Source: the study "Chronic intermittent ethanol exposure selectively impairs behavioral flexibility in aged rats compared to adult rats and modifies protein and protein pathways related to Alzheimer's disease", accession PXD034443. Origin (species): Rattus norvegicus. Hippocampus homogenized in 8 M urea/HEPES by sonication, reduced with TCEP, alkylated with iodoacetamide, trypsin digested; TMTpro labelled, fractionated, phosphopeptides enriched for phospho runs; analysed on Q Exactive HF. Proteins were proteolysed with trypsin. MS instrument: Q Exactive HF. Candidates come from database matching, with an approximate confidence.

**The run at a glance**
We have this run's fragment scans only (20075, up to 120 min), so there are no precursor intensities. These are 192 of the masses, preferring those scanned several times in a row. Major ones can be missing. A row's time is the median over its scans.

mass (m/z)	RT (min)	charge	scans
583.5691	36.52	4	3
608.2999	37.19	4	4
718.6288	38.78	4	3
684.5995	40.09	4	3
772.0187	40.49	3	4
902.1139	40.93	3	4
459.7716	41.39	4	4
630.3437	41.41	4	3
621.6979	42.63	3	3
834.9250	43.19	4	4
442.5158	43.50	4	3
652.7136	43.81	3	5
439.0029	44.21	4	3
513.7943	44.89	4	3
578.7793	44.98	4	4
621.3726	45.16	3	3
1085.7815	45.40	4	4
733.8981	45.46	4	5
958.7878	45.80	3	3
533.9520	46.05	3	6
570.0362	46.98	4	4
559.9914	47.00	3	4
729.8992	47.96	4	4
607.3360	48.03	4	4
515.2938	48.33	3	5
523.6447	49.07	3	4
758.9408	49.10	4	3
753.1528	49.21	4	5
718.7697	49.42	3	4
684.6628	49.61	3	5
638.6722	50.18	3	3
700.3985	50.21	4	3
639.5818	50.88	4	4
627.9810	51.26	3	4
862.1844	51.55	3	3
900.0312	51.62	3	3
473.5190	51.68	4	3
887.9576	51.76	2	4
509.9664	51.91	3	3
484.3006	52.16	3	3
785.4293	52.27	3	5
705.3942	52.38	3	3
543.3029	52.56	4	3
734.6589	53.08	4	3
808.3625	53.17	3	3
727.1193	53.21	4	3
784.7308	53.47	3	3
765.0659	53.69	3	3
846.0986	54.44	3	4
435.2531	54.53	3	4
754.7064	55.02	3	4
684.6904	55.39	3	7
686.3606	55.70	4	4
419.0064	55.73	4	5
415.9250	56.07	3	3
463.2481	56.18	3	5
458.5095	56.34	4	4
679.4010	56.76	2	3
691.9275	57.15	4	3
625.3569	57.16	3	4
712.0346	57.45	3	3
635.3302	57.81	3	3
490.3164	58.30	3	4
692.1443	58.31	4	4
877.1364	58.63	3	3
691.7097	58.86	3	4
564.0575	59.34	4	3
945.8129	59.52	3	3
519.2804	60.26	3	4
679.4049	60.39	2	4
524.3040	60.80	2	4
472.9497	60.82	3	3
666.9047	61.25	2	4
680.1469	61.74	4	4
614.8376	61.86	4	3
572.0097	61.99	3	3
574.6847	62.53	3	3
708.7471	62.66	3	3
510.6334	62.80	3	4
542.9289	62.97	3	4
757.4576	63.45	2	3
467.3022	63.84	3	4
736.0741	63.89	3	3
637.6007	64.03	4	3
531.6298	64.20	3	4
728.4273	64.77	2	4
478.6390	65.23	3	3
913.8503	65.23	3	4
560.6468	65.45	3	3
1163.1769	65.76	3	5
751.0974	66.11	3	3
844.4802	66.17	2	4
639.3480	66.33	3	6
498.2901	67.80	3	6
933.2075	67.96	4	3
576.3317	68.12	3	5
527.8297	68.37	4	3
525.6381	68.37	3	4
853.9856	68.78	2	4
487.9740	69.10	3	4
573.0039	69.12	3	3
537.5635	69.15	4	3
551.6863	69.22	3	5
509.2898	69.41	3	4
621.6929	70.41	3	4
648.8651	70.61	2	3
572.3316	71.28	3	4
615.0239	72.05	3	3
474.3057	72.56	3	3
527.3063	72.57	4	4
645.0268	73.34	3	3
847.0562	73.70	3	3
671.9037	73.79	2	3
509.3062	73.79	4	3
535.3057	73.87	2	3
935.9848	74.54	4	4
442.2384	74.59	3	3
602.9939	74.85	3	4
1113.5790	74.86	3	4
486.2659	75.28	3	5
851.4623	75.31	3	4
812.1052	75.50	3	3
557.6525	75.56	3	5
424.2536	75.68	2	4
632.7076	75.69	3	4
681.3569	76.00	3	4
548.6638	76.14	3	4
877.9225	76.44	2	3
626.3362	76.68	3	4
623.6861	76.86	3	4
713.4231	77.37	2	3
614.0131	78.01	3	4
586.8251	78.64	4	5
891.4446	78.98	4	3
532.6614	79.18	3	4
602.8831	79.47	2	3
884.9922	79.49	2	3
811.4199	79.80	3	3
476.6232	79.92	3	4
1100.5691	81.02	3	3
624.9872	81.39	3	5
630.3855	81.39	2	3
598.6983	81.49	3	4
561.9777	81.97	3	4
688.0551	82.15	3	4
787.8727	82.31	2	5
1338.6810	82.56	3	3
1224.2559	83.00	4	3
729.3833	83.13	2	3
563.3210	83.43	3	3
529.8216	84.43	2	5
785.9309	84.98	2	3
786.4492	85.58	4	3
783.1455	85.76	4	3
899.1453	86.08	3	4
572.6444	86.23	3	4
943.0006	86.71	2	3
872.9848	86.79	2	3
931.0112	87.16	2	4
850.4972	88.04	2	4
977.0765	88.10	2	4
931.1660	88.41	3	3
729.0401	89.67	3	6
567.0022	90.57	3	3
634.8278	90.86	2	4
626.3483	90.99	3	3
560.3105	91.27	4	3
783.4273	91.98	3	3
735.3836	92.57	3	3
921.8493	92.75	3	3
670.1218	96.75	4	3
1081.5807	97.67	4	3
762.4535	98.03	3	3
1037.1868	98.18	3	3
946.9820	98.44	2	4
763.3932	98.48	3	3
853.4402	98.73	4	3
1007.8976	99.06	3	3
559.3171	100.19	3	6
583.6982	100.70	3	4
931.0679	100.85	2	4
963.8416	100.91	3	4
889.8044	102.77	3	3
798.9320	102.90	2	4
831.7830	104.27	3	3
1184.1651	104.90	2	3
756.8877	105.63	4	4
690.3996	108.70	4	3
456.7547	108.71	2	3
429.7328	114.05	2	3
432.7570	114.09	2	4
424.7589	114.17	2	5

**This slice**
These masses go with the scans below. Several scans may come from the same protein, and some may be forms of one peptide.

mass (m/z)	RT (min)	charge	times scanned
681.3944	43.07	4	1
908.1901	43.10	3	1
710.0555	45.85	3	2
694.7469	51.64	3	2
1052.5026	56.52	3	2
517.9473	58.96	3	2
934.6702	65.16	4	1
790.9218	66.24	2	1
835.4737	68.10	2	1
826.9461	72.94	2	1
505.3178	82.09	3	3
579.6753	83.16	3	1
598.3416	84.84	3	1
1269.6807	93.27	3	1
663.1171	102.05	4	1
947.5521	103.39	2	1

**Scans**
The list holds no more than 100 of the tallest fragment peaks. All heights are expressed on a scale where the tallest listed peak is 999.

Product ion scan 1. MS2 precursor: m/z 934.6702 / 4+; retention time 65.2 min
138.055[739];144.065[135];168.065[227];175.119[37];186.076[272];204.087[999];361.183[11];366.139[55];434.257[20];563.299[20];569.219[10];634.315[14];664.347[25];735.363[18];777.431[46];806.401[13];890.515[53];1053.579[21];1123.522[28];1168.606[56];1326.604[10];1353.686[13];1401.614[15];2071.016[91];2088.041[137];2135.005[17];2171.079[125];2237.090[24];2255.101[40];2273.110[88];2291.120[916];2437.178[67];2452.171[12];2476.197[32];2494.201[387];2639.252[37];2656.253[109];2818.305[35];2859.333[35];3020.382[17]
Interpreted peaks:
175.12 → y1
361.18 → y3
634.32 → y6
735.36 → y7
806.40 → y8
434.26 → b1
563.30 → b2
664.35 → b3
777.43 → b4
890.52 → b5
1053.58 → b6
1168.61 → b7
1353.69 → b9
138.06 → HexNAc fragment oxonium
144.07 → HexNAc fragment oxonium
168.07 → HexNAc-2H2O oxonium
186.08 → HexNAc-H2O oxonium
204.09 → HexNAc oxonium
366.14 → HexHexNAc oxonium
2088.04 → Y0
2291.12 → Y1
2437.18 → Y1+Fuc
2494.20 → Y2
2656.25 → Y3
2818.31 → Y4
Candidate: (+304.21)-EETLLYDN(+1647.61)ATSSVADR
Assignment confidence: strong, 90%
Protein: Leucyl-cystinyl aminopeptidase (Lnpep, P97629)

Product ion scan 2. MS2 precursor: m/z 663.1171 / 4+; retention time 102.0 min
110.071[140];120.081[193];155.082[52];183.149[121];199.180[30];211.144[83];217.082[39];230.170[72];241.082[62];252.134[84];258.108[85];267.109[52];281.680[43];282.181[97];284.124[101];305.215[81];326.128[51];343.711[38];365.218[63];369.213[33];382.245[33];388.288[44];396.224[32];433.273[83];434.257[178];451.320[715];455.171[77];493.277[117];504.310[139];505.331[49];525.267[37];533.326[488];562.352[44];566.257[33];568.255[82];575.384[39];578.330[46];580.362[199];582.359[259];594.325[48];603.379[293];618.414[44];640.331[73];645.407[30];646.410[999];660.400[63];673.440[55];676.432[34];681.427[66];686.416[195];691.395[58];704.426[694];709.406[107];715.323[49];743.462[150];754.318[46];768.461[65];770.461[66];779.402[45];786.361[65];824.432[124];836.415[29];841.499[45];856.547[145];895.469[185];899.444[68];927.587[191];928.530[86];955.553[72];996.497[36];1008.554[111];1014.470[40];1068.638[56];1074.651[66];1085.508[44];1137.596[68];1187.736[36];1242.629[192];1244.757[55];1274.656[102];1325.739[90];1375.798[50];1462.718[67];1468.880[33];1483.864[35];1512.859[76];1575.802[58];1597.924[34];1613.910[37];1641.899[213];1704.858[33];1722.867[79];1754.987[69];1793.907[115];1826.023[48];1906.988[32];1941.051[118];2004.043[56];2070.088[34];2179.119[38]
Interpreted peaks:
451.32 → y1
580.36 → y2
709.41 → y3
824.43 → y4
895.47 → y5
1008.55 → y6
1137.60 → y7
1274.66 → y8
1462.72 → y10
1575.80 → y11
1722.87 → y12
1793.91 → y13
1906.99 → y14
2004.04 → y15
434.26 → b1
533.33 → b2
646.41 → b3
743.46 → b4
856.55 → b5
927.59 → b6
1074.65 → b7
1187.74 → b8
1244.76 → b9
1375.80 → b10
1512.86 → b11
1641.90 → b12
1754.99 → b13
1826.02 → b14
1941.05 → b15
2070.09 → b16
562.35 → y2-H2O
281.68 → y2-H2O^2
691.40 → y3-H2O
779.40 → y11-H2O^2
1704.86 → y12-H2O
505.33 → a2
618.41 → a3
1613.91 → a12
183.15 → int LP-CO
211.14 → int LP
267.11 → int HE
282.18 → int PLA
326.13 → int GMH
455.17 → int GMHE
110.07 → imm. H
120.08 → imm. F
305.22 → cleaved tag
Candidate: (+304.21)-EVLPLAFLGMHEIADEEK(+304.21)
Assignment confidence: very strong, 99%
Protein: Ecm29 proteasome adaptor and scaffold (Ecpas, A0A8I6A123)

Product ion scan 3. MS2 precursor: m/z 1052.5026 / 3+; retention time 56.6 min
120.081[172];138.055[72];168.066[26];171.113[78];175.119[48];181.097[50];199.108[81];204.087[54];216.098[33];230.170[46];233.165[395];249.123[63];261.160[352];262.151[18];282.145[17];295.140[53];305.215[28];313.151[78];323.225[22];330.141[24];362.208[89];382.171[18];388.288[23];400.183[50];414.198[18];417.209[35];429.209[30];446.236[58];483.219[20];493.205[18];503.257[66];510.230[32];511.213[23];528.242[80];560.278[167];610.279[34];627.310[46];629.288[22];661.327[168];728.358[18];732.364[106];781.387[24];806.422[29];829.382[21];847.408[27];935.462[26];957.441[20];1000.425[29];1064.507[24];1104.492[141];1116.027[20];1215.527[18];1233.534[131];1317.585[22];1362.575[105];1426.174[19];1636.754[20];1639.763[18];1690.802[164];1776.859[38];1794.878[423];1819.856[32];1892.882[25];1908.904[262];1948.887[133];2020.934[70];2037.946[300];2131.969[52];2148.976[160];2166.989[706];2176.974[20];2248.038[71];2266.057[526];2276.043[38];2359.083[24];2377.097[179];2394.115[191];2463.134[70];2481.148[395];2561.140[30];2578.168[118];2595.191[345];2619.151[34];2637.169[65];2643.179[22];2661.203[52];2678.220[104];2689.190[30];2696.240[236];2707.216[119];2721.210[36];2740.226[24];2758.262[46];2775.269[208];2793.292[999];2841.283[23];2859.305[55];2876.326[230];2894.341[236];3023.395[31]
Interpreted peaks:
175.12 → y1
262.15 → y2
446.24 → y4
503.26 → y5
560.28 → y6
661.33 → y7
732.36 → y8
1104.49 → y11
1233.53 → y12
1362.58 → y13
1794.88 → y14
261.16 → b2
362.21 → b3
2894.34 → b24
429.21 → y4-NH3
829.38 → y9-NH3
957.44 → y10-H2O
1215.53 → y12-H2O
1776.86 → y14-H2O
1892.88 → y15-NH3
2020.93 → y16-H2O
2377.10 → y19-H2O
2876.33 → b24-H2O
233.17 → a2
216.10 → int TGG
295.14 → int PTN-H2O
313.15 → int PTN
330.14 → int NSQ
400.18 → int PTNS
414.20 → int TPTN
528.24 → int PTNSQ
627.31 → int PTNSQV
806.42 → int EEDK(+304.21)
120.08 → imm. F
305.22 → cleaved tag
Candidate: LFTPTNSQVEEDK(+304.21)EEEENATGGPSSR
Assignment confidence: very strong, 99%
Protein: Rab11 family-interacting protein 5 (Rab11fip5, A0A0G2K1W1)

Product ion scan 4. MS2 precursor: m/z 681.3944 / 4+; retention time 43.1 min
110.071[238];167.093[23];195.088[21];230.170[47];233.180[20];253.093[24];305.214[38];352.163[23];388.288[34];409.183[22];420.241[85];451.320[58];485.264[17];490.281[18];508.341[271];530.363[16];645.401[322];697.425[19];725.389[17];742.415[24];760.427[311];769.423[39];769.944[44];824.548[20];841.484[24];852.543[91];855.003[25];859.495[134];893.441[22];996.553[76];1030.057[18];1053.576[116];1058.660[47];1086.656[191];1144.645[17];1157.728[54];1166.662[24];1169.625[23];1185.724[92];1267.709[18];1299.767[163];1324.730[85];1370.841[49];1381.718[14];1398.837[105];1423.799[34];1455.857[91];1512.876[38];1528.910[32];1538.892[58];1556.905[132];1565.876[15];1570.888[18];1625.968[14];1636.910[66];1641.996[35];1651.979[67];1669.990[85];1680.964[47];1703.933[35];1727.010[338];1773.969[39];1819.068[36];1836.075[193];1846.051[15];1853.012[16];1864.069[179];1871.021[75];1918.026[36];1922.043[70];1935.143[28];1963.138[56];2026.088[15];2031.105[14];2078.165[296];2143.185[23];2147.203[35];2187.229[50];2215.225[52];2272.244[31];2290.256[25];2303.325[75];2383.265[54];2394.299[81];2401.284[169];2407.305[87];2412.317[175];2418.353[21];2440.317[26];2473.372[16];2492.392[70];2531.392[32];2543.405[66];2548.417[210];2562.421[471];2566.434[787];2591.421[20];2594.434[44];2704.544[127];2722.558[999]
Interpreted peaks:
451.32 → y1
508.34 → y2
645.40 → y3
760.43 → y4
859.50 → y5
996.55 → y6
1053.58 → y7
1166.66 → y8
1267.71 → y9
1324.73 → y10
1423.80 → y11
769.42 → y12^2
1636.91 → y13
1773.97 → y14
1871.02 → y15
2303.33 → y16
420.24 → b1
852.54 → b2
1086.66 → b4
1185.72 → b5
1299.77 → b6
1398.84 → b7
1455.86 → b8
1556.91 → b9
1669.99 → b10
1727.01 → b11
1864.07 → b12
1963.14 → b13
2078.17 → b14
2215.23 → b15
2272.24 → b16
742.42 → y4-H2O
841.48 → y5-H2O
1853.01 → y15-H2O
1538.89 → b9-H2O
769.94 → b9-H2O^2
1651.98 → b10-H2O
855.00 → b11-H2O^2
1846.05 → b12-H2O
824.55 → a2
1058.66 → a4
1157.73 → a5
1370.84 → a7
1528.91 → a9
1642.00 → a10
1836.08 → a12
1935.14 → a13
2187.23 → a15
2722.56 → precursor
167.09 → int GH-CO
195.09 → int GH
253.09 → int DH
352.16 → int HVD
409.18 → int GHVD
530.36 → int K(+304.21)P
110.07 → imm. H
305.21 → cleaved tag
Candidate: (+304.21)-DK(+304.21)PHVNVGTIGHVDHGK(+304.21)
Assignment confidence: very strong, 99%
Protein: Elongation factor Tu, mitochondrial (Tufm, P85834)

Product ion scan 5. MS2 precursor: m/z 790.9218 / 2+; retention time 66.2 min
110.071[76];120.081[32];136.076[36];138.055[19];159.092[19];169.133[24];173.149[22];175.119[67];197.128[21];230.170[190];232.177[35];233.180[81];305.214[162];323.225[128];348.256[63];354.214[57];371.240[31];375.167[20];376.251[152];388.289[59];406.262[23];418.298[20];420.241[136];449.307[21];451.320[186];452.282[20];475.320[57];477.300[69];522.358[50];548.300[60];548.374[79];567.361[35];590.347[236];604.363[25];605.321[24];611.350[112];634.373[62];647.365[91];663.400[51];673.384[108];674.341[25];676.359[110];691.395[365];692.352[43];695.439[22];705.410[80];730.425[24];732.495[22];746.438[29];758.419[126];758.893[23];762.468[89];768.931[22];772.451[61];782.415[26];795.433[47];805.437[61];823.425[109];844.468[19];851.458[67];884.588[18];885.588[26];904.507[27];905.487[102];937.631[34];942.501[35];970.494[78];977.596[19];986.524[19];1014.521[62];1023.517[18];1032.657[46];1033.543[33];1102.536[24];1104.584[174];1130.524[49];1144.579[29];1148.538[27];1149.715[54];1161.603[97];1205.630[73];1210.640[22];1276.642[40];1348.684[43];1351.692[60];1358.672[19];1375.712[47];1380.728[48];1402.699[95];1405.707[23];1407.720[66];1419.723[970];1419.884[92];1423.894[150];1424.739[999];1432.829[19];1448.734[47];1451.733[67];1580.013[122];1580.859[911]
Interpreted peaks:
451.32 → y1
611.35 → y2
758.42 → y3
905.49 → y4
1033.54 → y5
1161.60 → y6
420.24 → b1
548.30 → b2
676.36 → b3
823.43 → b4
970.49 → b5
1130.52 → b6
1144.58 → y6-NH3
795.43 → a4
942.50 → a5
1102.54 → a6
782.42 → precursor-NH3^2
120.08 → imm. F
305.21 → cleaved tag
Candidate: (+304.21)-DQQFFC(+57.02)K(+304.21)
Assignment confidence: strong, 90%
Protein: Signal transducer and activator of transcription (Stat2, Q5XI26)
Likely co-fragmented peptide: (+304.21)-ATPYNYPVPVR (2+, m/z 790.94): y1 175.12, y3 371.24, b2 477.30, y5 567.36, y6 730.43, y7 844.47, b5 851.46, b6 1014.52, y9 1104.58, y10 1205.63, b8 1210.64

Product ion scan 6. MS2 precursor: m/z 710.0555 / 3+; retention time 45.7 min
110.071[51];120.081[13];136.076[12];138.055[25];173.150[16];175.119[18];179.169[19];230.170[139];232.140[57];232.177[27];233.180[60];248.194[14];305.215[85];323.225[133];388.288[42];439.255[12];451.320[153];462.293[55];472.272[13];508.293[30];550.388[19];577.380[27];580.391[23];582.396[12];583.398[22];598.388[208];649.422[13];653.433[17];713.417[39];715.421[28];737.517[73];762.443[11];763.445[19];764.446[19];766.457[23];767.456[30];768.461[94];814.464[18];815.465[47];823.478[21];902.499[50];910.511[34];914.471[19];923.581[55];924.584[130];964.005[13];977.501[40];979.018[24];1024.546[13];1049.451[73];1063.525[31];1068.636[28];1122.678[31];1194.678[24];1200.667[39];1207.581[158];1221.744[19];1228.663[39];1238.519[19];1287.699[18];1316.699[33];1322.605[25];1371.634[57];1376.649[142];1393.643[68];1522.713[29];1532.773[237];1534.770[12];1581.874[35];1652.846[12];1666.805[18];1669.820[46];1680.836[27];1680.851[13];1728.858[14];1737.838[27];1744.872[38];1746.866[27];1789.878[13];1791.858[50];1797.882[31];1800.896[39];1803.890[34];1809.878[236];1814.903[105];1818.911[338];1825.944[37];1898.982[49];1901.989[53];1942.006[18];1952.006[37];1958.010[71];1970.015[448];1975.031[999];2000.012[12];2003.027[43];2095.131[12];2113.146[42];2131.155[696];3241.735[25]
Interpreted peaks:
451.32 → y1
598.39 → y2
713.42 → y3
814.46 → y4
737.52 → b1
923.58 → b3
462.29 → b3^2
120.08 → imm. F
305.22 → cleaved tag
Candidate: (+304.21)-K(+304.21)ADGSC(+57.02)STDFK(+304.21)
Assignment confidence: strong, 90%
Protein: Inositol-trisphosphate 3-kinase A (Itpka, P17105)

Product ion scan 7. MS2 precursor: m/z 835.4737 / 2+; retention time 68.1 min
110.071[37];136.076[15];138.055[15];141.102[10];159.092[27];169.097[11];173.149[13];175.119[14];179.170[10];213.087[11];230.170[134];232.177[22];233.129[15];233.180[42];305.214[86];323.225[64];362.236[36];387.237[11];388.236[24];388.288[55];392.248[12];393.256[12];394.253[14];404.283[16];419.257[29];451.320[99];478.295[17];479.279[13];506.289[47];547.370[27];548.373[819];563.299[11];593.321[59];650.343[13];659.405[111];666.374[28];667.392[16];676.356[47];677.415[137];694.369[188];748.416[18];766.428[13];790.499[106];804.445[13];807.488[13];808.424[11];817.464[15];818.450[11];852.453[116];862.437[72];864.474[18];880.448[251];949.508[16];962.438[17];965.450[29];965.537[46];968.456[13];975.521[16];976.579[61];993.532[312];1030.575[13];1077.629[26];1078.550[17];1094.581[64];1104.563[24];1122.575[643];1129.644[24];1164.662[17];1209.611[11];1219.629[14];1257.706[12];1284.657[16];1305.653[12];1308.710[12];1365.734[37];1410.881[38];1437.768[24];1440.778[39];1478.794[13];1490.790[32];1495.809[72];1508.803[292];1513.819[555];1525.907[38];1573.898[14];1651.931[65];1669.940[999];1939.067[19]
Interpreted peaks:
451.32 → y1
548.37 → y2
677.42 → y3
790.50 → y4
976.58 → y5
1077.63 → y6
1164.66 → y7
1308.71 → y9
362.24 → b1
419.26 → b2
506.29 → b3
593.32 → b4
694.37 → b5
880.45 → b6
993.53 → b7
1122.58 → b8
1219.63 → b9
659.41 → y3-H2O
676.36 → b5-H2O
862.44 → b6-H2O
975.52 → b7-H2O
1104.56 → b8-H2O
478.30 → a3
666.37 → a5
852.45 → a6
965.54 → a7
1094.58 → a8
1669.94 → precursor
159.09 → imm. W
305.21 → cleaved tag
Candidate: (+304.21)-GGSSTWLEPK(+304.21)
Assignment confidence: very strong, 99%
Protein: Rab11 family-interacting protein 5 (Rab11fip5, A0A0G2K1W1)

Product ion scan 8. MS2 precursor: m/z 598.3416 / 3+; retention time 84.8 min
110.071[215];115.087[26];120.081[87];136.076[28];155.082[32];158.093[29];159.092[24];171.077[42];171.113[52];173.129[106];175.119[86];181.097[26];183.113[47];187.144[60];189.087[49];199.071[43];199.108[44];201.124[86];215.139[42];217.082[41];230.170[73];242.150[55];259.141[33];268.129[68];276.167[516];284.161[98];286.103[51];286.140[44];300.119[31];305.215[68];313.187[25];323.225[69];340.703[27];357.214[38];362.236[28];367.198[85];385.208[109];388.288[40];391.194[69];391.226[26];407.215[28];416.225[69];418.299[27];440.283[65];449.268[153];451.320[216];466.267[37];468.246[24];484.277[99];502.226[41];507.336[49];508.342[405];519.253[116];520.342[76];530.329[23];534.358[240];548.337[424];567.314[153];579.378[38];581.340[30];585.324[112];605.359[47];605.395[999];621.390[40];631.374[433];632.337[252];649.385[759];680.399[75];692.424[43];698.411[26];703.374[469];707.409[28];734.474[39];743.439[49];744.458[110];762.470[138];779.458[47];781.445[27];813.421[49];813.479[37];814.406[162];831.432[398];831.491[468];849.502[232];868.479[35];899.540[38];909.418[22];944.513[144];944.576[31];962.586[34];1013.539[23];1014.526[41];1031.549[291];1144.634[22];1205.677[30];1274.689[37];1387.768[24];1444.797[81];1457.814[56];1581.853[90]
Interpreted peaks:
175.12 → y1
276.17 → y2
391.19 → y3
519.25 → y4
632.34 → y5
703.37 → y6
831.43 → y7
944.51 → y8
1031.55 → y9
1144.63 → y10
362.24 → b1
449.27 → b2
548.34 → b3
649.39 → b4
762.47 → b5
849.50 → b6
962.59 → b7
158.09 → y1-NH3
259.14 → y2-NH3
502.23 → y4-NH3
813.42 → y7-H2O
814.41 → y7-NH3
407.22 → y7-H2O^2
1013.54 → y9-H2O
1014.53 → y9-NH3
530.33 → b3-H2O
631.37 → b4-H2O
744.46 → b5-H2O
831.49 → b6-H2O
944.58 → b7-H2O
520.34 → a3
621.39 → a4
734.47 → a5
173.13 → int VT-CO
183.11 → int VT-H2O
187.14 → int TI-CO
189.09 → int DT-CO
199.07 → int DT-H2O
201.12 → int VT
215.14 → int TI
217.08 → int DT
242.15 → int LQ
313.19 → int LQA
305.22 → cleaved tag
Candidate: (+304.21)-GSVTISLQALQDTR
Assignment confidence: very strong, 99%
Protein: Leucyl-cystinyl aminopeptidase (Lnpep, P97629)

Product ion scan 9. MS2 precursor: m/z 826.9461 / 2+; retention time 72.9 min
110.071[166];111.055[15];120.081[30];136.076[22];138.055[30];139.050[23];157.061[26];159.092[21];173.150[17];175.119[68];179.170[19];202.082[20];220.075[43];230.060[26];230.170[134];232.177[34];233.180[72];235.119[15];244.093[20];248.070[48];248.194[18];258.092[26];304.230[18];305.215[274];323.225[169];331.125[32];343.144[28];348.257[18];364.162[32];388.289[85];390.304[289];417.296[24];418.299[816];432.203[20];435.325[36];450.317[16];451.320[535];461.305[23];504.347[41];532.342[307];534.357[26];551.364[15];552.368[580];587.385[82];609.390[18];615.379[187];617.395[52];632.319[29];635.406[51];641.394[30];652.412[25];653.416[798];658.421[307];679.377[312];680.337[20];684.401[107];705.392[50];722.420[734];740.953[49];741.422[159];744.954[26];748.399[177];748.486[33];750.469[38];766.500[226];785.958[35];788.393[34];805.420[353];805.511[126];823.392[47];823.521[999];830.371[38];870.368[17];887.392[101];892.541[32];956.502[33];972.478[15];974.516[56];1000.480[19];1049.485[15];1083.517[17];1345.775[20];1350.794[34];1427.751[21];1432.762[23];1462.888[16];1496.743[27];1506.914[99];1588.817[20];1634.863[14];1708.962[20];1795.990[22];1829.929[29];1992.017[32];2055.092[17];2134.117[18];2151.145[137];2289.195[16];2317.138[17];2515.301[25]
Interpreted peaks:
451.32 → y1
552.37 → y2
653.42 → y3
766.50 → y4
823.52 → y5
974.52 → y6
418.30 → b1
532.34 → b2
679.38 → b3
830.37 → b4
887.39 → b5
1000.48 → b6
534.36 → y2-H2O
635.41 → y3-H2O
748.49 → y4-H2O
805.51 → y5-H2O
956.50 → y6-H2O
615.38 → b3-CH4SO
823.39 → b5-CH4SO
870.37 → b5-NH3
1083.52 → b7-H2O
390.30 → a1
504.35 → a2
972.48 → a6
305.22 → cleaved tag
Candidate: (+304.21)-INM(+15.99)C(+47.98)GLTTK(+304.21)
Assignment confidence: strong, 90%
Protein: Aspartate aminotransferase, cytoplasmic (Got1, P13221)

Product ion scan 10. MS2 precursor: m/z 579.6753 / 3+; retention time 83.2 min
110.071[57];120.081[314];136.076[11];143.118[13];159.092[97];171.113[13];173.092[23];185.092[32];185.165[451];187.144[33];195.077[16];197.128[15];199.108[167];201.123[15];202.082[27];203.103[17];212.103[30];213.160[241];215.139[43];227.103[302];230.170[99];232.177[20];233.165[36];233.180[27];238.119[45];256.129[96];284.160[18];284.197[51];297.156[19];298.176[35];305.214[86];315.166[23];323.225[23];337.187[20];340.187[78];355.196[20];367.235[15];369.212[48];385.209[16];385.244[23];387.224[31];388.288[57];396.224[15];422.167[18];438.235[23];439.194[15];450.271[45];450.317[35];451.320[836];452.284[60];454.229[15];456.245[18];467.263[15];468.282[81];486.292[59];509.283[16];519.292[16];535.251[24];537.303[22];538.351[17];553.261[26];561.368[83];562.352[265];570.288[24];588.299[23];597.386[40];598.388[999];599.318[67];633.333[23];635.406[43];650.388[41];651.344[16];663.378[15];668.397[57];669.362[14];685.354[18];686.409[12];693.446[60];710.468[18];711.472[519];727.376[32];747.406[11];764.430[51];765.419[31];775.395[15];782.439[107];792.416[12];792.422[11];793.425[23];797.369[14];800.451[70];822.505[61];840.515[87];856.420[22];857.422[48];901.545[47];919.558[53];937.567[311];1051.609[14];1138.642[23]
Interpreted peaks:
451.32 → y1
598.39 → y2
711.47 → y3
840.52 → y4
937.57 → y5
1051.61 → y6
1138.64 → y7
213.16 → b2
284.20 → b3
385.24 → b4
486.29 → b5
686.41 → b7
800.45 → b8
822.51 → y4-H2O
919.56 → y5-H2O
367.24 → b4-H2O
468.28 → b5-H2O
668.40 → b7-H2O
782.44 → b8-H2O
185.17 → a2
143.12 → int VA-CO
171.11 → int VA
173.09 → int AT
185.09 → int TT-H2O
187.14 → int TL-CO
197.13 → int TL-H2O
199.11 → int PE-CO
201.12 → int LS
202.08 → int SN
203.10 → int TT
212.10 → int NP
215.14 → int TL
227.10 → int PE
297.16 → int LSN-H2O
315.17 → int LSN
340.19 → int PEL
387.22 → int ATTL
454.23 → int NPEL
120.08 → imm. F
305.21 → cleaved tag
Candidate: IVATTLSNPELFK(+304.21)
Assignment confidence: very strong, 99%
Protein: Aspartate aminotransferase, cytoplasmic (Got1, P13221)

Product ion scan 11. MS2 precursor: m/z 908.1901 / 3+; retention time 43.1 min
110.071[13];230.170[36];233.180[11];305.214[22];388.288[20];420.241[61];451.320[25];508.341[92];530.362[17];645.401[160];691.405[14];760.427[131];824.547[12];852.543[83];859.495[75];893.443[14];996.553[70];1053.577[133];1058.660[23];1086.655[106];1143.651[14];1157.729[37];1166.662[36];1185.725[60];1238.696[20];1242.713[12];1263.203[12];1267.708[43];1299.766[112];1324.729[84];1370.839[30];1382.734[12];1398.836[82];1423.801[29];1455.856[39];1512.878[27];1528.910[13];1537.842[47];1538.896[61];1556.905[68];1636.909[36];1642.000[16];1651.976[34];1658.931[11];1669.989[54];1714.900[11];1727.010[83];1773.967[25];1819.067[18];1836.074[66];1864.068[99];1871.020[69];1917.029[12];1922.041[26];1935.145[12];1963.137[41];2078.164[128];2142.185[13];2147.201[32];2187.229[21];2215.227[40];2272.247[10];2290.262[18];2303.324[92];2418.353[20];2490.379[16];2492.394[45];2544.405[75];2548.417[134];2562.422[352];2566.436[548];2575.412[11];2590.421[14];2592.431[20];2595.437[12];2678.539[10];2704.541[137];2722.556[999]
Same neutral mass as scan 4, in a different charge state and at about the same time. The peaks in common include that scan's y8, y9, y10, y11, y13, y14, y15 and y16.
Interpreted peaks:
451.32 → y1
508.34 → y2
645.40 → y3
760.43 → y4
859.50 → y5
996.55 → y6
1053.58 → y7
1166.66 → y8
1267.71 → y9
1324.73 → y10
1423.80 → y11
1537.84 → y12
1636.91 → y13
1773.97 → y14
1871.02 → y15
2303.32 → y16
420.24 → b1
852.54 → b2
1086.66 → b4
1185.73 → b5
1299.77 → b6
1398.84 → b7
1455.86 → b8
1556.91 → b9
1669.99 → b10
1727.01 → b11
1864.07 → b12
1963.14 → b13
2078.16 → b14
2215.23 → b15
2272.25 → b16
1143.65 → y16-NH3^2
691.41 → b7-NH3^2
1538.90 → b9-H2O
1651.98 → b10-H2O
824.55 → a2
1058.66 → a4
1157.73 → a5
1370.84 → a7
1528.91 → a9
1642.00 → a10
1836.07 → a12
1935.15 → a13
2187.23 → a15
2722.56 → precursor
530.36 → int K(+304.21)P
110.07 → imm. H
305.21 → cleaved tag
Candidate: (+304.21)-DK(+304.21)PHVNVGTIGHVDHGK(+304.21)
Assignment confidence: very strong, 99%
Protein: Elongation factor Tu, mitochondrial (Tufm, P85834)

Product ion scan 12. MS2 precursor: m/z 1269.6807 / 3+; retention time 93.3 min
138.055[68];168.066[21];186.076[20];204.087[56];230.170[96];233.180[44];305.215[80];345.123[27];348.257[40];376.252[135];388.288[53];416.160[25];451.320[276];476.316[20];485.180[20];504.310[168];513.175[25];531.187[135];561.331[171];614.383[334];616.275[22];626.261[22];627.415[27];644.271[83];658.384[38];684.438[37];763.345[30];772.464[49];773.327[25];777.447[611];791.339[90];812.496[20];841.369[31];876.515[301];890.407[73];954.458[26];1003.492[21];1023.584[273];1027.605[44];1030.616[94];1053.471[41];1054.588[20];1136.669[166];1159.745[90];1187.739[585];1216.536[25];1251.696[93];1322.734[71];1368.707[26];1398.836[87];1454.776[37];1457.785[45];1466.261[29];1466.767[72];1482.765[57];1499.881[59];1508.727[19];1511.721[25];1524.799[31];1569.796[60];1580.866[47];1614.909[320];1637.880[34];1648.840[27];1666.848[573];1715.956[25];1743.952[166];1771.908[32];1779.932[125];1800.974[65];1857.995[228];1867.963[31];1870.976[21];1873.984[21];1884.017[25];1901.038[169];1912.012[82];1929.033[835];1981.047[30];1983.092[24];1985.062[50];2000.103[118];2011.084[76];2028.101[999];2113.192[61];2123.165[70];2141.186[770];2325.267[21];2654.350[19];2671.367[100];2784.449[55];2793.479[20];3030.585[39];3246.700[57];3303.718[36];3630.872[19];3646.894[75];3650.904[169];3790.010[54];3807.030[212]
Interpreted peaks:
451.32 → y1
614.38 → y2
777.45 → y3
876.52 → y4
1023.58 → y5
1136.67 → y6
1251.70 → y7
1322.73 → y8
1482.77 → y9
1569.80 → y10
1666.85 → y11
1779.93 → y12
3246.70 → y24
3303.72 → y25
376.25 → b1
504.31 → b2
561.33 → b3
658.38 → b4
1187.74 → b6
1398.84 → b8
1499.88 → b9
1614.91 → b10
1743.95 → b11
1800.97 → b12
1858.00 → b13
1929.03 → b14
2028.10 → b15
2141.19 → b16
2325.27 → b18
2671.37 → b21
2784.45 → b22
1466.26 → b23^2
3030.59 → b24
1648.84 → y11-H2O
1912.01 → b14-NH3
2011.08 → b15-NH3
2123.17 → b16-H2O
2654.35 → b21-NH3
348.26 → a1
476.32 → a2
1159.75 → a6
1715.96 → a11
1901.04 → a14
2000.10 → a15
2113.19 → a16
3807.03 → precursor
345.12 → int PSC(+57.02)
416.16 → int PSC(+57.02)A
531.19 → int PSC(+57.02)AD
627.42 → int PPK(+304.21)
644.27 → int PSC(+57.02)ADL
684.44 → int GPPK(+304.21)
305.22 → cleaved tag
1466.77 → b23^2 isotope
Candidate: (+304.21)-AQGPPK(+304.21)PNTDEGGAVLPSC(+57.02)ADLFVYYK(+304.21)
Assignment confidence: very strong, 99%
Protein: Vacuolar protein sorting-associated protein 53 homolog (Vps53, A6HGU5)

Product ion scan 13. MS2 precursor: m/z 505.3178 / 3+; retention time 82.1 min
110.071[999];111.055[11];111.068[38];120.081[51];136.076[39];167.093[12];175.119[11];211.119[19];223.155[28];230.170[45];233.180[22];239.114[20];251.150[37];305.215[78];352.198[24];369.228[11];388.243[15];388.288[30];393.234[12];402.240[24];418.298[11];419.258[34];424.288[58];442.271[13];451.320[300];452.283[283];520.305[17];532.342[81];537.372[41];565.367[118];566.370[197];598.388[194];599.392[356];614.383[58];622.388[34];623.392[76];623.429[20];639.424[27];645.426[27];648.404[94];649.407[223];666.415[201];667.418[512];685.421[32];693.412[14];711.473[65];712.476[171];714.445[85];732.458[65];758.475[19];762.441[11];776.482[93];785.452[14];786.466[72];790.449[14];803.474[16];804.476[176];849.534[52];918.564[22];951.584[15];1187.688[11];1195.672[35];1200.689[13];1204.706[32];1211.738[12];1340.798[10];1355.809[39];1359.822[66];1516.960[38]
Interpreted peaks:
451.32 → y1
598.39 → y2
711.47 → y3
452.28 → b1
565.37 → b2
666.42 → b3
803.47 → b4
402.24 → b4^2
648.40 → b3-H2O
393.23 → b4-H2O^2
424.29 → a1
537.37 → a2
211.12 → int TH-CO
223.16 → int HL-CO
239.11 → int TH
251.15 → int HL
352.20 → int ITH
110.07 → imm. H
120.08 → imm. F
305.22 → cleaved tag
Candidate: (+304.21)-FITHLFK(+304.21)
Assignment confidence: very strong, 99%
Protein: Vacuolar protein sorting-associated protein 53 homolog (Vps53, A6HGU5)

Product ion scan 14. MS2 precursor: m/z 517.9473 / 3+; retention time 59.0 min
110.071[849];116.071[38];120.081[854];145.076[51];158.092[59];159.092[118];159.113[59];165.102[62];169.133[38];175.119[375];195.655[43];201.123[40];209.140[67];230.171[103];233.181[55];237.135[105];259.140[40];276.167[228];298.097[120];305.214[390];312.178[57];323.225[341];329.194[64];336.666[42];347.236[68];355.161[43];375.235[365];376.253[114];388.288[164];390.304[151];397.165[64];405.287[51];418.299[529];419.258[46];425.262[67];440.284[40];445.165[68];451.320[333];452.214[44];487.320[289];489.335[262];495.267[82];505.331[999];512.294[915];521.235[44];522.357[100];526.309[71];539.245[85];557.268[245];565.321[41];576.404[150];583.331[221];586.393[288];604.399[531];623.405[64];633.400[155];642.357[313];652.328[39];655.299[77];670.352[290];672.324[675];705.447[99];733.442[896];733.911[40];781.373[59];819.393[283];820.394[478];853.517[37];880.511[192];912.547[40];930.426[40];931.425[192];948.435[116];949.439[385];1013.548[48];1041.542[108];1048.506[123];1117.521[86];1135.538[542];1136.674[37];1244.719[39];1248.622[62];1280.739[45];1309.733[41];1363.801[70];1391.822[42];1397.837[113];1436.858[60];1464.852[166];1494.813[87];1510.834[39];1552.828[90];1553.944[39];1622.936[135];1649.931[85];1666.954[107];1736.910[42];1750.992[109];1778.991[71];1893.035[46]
Interpreted peaks:
175.12 → y1
276.17 → y2
375.24 → y3
512.29 → y4
672.32 → y5
336.67 → y5^2
819.39 → y6
948.44 → y7
418.30 → b1
505.33 → b2
604.40 → b3
733.44 → b4
880.51 → b5
158.09 → y1-NH3
259.14 → y2-NH3
495.27 → y4-NH3
655.30 → y5-NH3
930.43 → y7-H2O
487.32 → b2-H2O
586.39 → b3-H2O
390.30 → a1
576.40 → a3
705.45 → a4
201.12 → int VT
209.14 → int HV-CO
237.14 → int HV
298.10 → int C(+57.02)H
397.17 → int C(+57.02)HV
445.17 → int FC(+57.02)H
110.07 → imm. H
120.08 → imm. F
305.21 → cleaved tag
Candidate: (+304.21)-ISVEFC(+57.02)HVTR
Assignment confidence: very strong, 99%
Protein: Vacuolar protein sorting-associated protein 53 homolog (Vps53, A6HGU5)

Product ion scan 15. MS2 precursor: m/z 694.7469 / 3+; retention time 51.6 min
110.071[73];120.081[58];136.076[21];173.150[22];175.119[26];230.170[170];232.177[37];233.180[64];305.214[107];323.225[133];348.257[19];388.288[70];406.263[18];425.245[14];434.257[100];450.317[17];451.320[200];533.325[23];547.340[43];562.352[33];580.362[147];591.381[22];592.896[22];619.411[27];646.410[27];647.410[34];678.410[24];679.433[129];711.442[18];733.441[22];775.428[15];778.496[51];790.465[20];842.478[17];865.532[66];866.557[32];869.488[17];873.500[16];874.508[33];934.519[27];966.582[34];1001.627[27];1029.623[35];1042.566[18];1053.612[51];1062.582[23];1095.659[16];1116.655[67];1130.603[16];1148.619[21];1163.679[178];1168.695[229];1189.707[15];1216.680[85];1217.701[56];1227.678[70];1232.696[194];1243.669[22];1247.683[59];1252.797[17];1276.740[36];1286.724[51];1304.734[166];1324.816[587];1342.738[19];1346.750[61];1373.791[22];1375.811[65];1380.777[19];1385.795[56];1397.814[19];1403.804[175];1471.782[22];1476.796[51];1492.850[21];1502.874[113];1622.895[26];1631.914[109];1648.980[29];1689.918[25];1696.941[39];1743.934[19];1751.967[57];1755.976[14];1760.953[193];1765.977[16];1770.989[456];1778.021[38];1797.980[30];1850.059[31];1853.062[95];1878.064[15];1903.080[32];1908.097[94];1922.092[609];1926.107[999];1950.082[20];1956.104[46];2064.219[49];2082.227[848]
Interpreted peaks:
451.32 → y1
580.36 → y2
679.43 → y3
778.50 → y4
865.53 → y5
966.58 → y6
1053.61 → y7
1216.68 → y8
1648.98 → y9
434.26 → b1
866.56 → b2
1029.62 → b3
1116.66 → b4
1217.70 → b5
1304.73 → b6
1403.80 → b7
1502.87 → b8
1631.91 → b9
562.35 → y2-H2O
1286.72 → b6-H2O
1385.80 → b7-H2O
406.26 → a1
1001.63 → a3
1189.71 → a5
1276.74 → a6
1375.81 → a7
2082.23 → precursor
136.08 → imm. Y
305.21 → cleaved tag
Candidate: (+304.21)-EK(+304.21)YSTSVVEK(+304.21)
Assignment confidence: very strong, 99%
Protein: Rab11 family-interacting protein 5 (Rab11fip5, A0A0G2K1W1)

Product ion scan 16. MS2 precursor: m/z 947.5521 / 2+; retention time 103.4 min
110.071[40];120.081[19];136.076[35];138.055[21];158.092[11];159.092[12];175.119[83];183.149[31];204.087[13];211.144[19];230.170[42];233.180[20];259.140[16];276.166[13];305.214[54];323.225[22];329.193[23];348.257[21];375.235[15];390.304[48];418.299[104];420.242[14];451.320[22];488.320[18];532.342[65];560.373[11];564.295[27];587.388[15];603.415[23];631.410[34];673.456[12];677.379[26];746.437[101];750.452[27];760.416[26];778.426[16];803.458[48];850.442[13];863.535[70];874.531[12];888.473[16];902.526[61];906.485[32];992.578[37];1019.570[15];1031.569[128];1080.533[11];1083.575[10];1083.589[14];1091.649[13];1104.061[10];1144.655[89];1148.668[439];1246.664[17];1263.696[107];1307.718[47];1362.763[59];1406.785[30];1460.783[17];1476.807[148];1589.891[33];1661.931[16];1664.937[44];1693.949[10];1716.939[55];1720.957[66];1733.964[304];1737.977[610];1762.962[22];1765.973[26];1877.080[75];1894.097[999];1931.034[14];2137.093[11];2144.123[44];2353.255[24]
Interpreted peaks:
175.12 → y1
276.17 → y2
375.24 → y3
488.32 → y4
587.39 → y5
750.45 → y6
863.54 → y7
992.58 → y8
1091.65 → y9
1148.67 → y10
1263.70 → y11
1362.76 → y12
1476.81 → y13
418.30 → b1
532.34 → b2
631.41 → b3
746.44 → b4
803.46 → b5
902.53 → b6
1031.57 → b7
1144.66 → b8
1307.72 → b9
1406.79 → b10
158.09 → y1-NH3
259.14 → y2-NH3
1246.66 → y11-NH3
390.30 → a1
603.42 → a3
874.53 → a6
1894.10 → precursor
136.08 → imm. Y
305.21 → cleaved tag
Candidate: (+304.21)-LNVDGVEIYVIVTR
Assignment confidence: very strong, 99%
Protein: Phosphatidylinositol 5-phosphate 4-kinase type-2 alpha (Pip4k2a, Q9R0I8)

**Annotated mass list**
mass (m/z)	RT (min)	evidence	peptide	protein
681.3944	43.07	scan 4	(+304.21)-DK(+304.21)PHVNVGTIGHVDHGK(+304.21)	Tufm
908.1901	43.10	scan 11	(+304.21)-DK(+304.21)PHVNVGTIGHVDHGK(+304.21)	Tufm
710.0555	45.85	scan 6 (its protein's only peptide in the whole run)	(+304.21)-K(+304.21)ADGSC(+57.02)STDFK(+304.21)	Itpka (rests on one peptide)
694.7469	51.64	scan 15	(+304.21)-EK(+304.21)YSTSVVEK(+304.21)	Rab11fip5
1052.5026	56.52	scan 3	LFTPTNSQVEEDK(+304.21)EEEENATGGPSSR	Rab11fip5
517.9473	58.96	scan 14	(+304.21)-ISVEFC(+57.02)HVTR	Vps53
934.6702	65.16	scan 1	(+304.21)-EETLLYDN(+1647.61)ATSSVADR	Lnpep
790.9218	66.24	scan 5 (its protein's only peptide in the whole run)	(+304.21)-DQQFFC(+57.02)K(+304.21)	Stat2 (rests on one peptide)
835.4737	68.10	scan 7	(+304.21)-GGSSTWLEPK(+304.21)	Rab11fip5
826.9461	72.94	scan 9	(+304.21)-INM(+15.99)C(+47.98)GLTTK(+304.21)	Got1
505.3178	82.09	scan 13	(+304.21)-FITHLFK(+304.21)	Vps53
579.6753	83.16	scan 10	IVATTLSNPELFK(+304.21)	Got1
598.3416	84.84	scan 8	(+304.21)-GSVTISLQALQDTR	Lnpep
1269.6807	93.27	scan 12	(+304.21)-AQGPPK(+304.21)PNTDEGGAVLPSC(+57.02)ADLFVYYK(+304.21)	Vps53
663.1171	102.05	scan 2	(+304.21)-EVLPLAFLGMHEIADEEK(+304.21)	Ecpas
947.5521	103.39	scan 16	(+304.21)-LNVDGVEIYVIVTR	Pip4k2a

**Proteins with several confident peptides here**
- Scans 1 and 8: 2 peptides of Leucyl-cystinyl aminopeptidase (Lnpep, P97629). These scans cover residues 192-205 and 440-455 of its 1025 residues.
- Scans 3, 7 and 15: 3 peptides of Rab11 family-interacting protein 5 (Rab11fip5, A0A0G2K1W1). These scans cover residues 53-62, 696-705 and 890-915 of its 1317 residues.
- Scans 9 and 10: 2 peptides of Aspartate aminotransferase, cytoplasmic (Got1, P13221). These scans cover residues 306-318 and 388-396 of its 413 residues.
- Scans 12, 13 and 14: 3 peptides of Vacuolar protein sorting-associated protein 53 homolog (Vps53, A6HGU5). These scans cover residues 316-325, 453-479 and 678-684 of its 832 residues.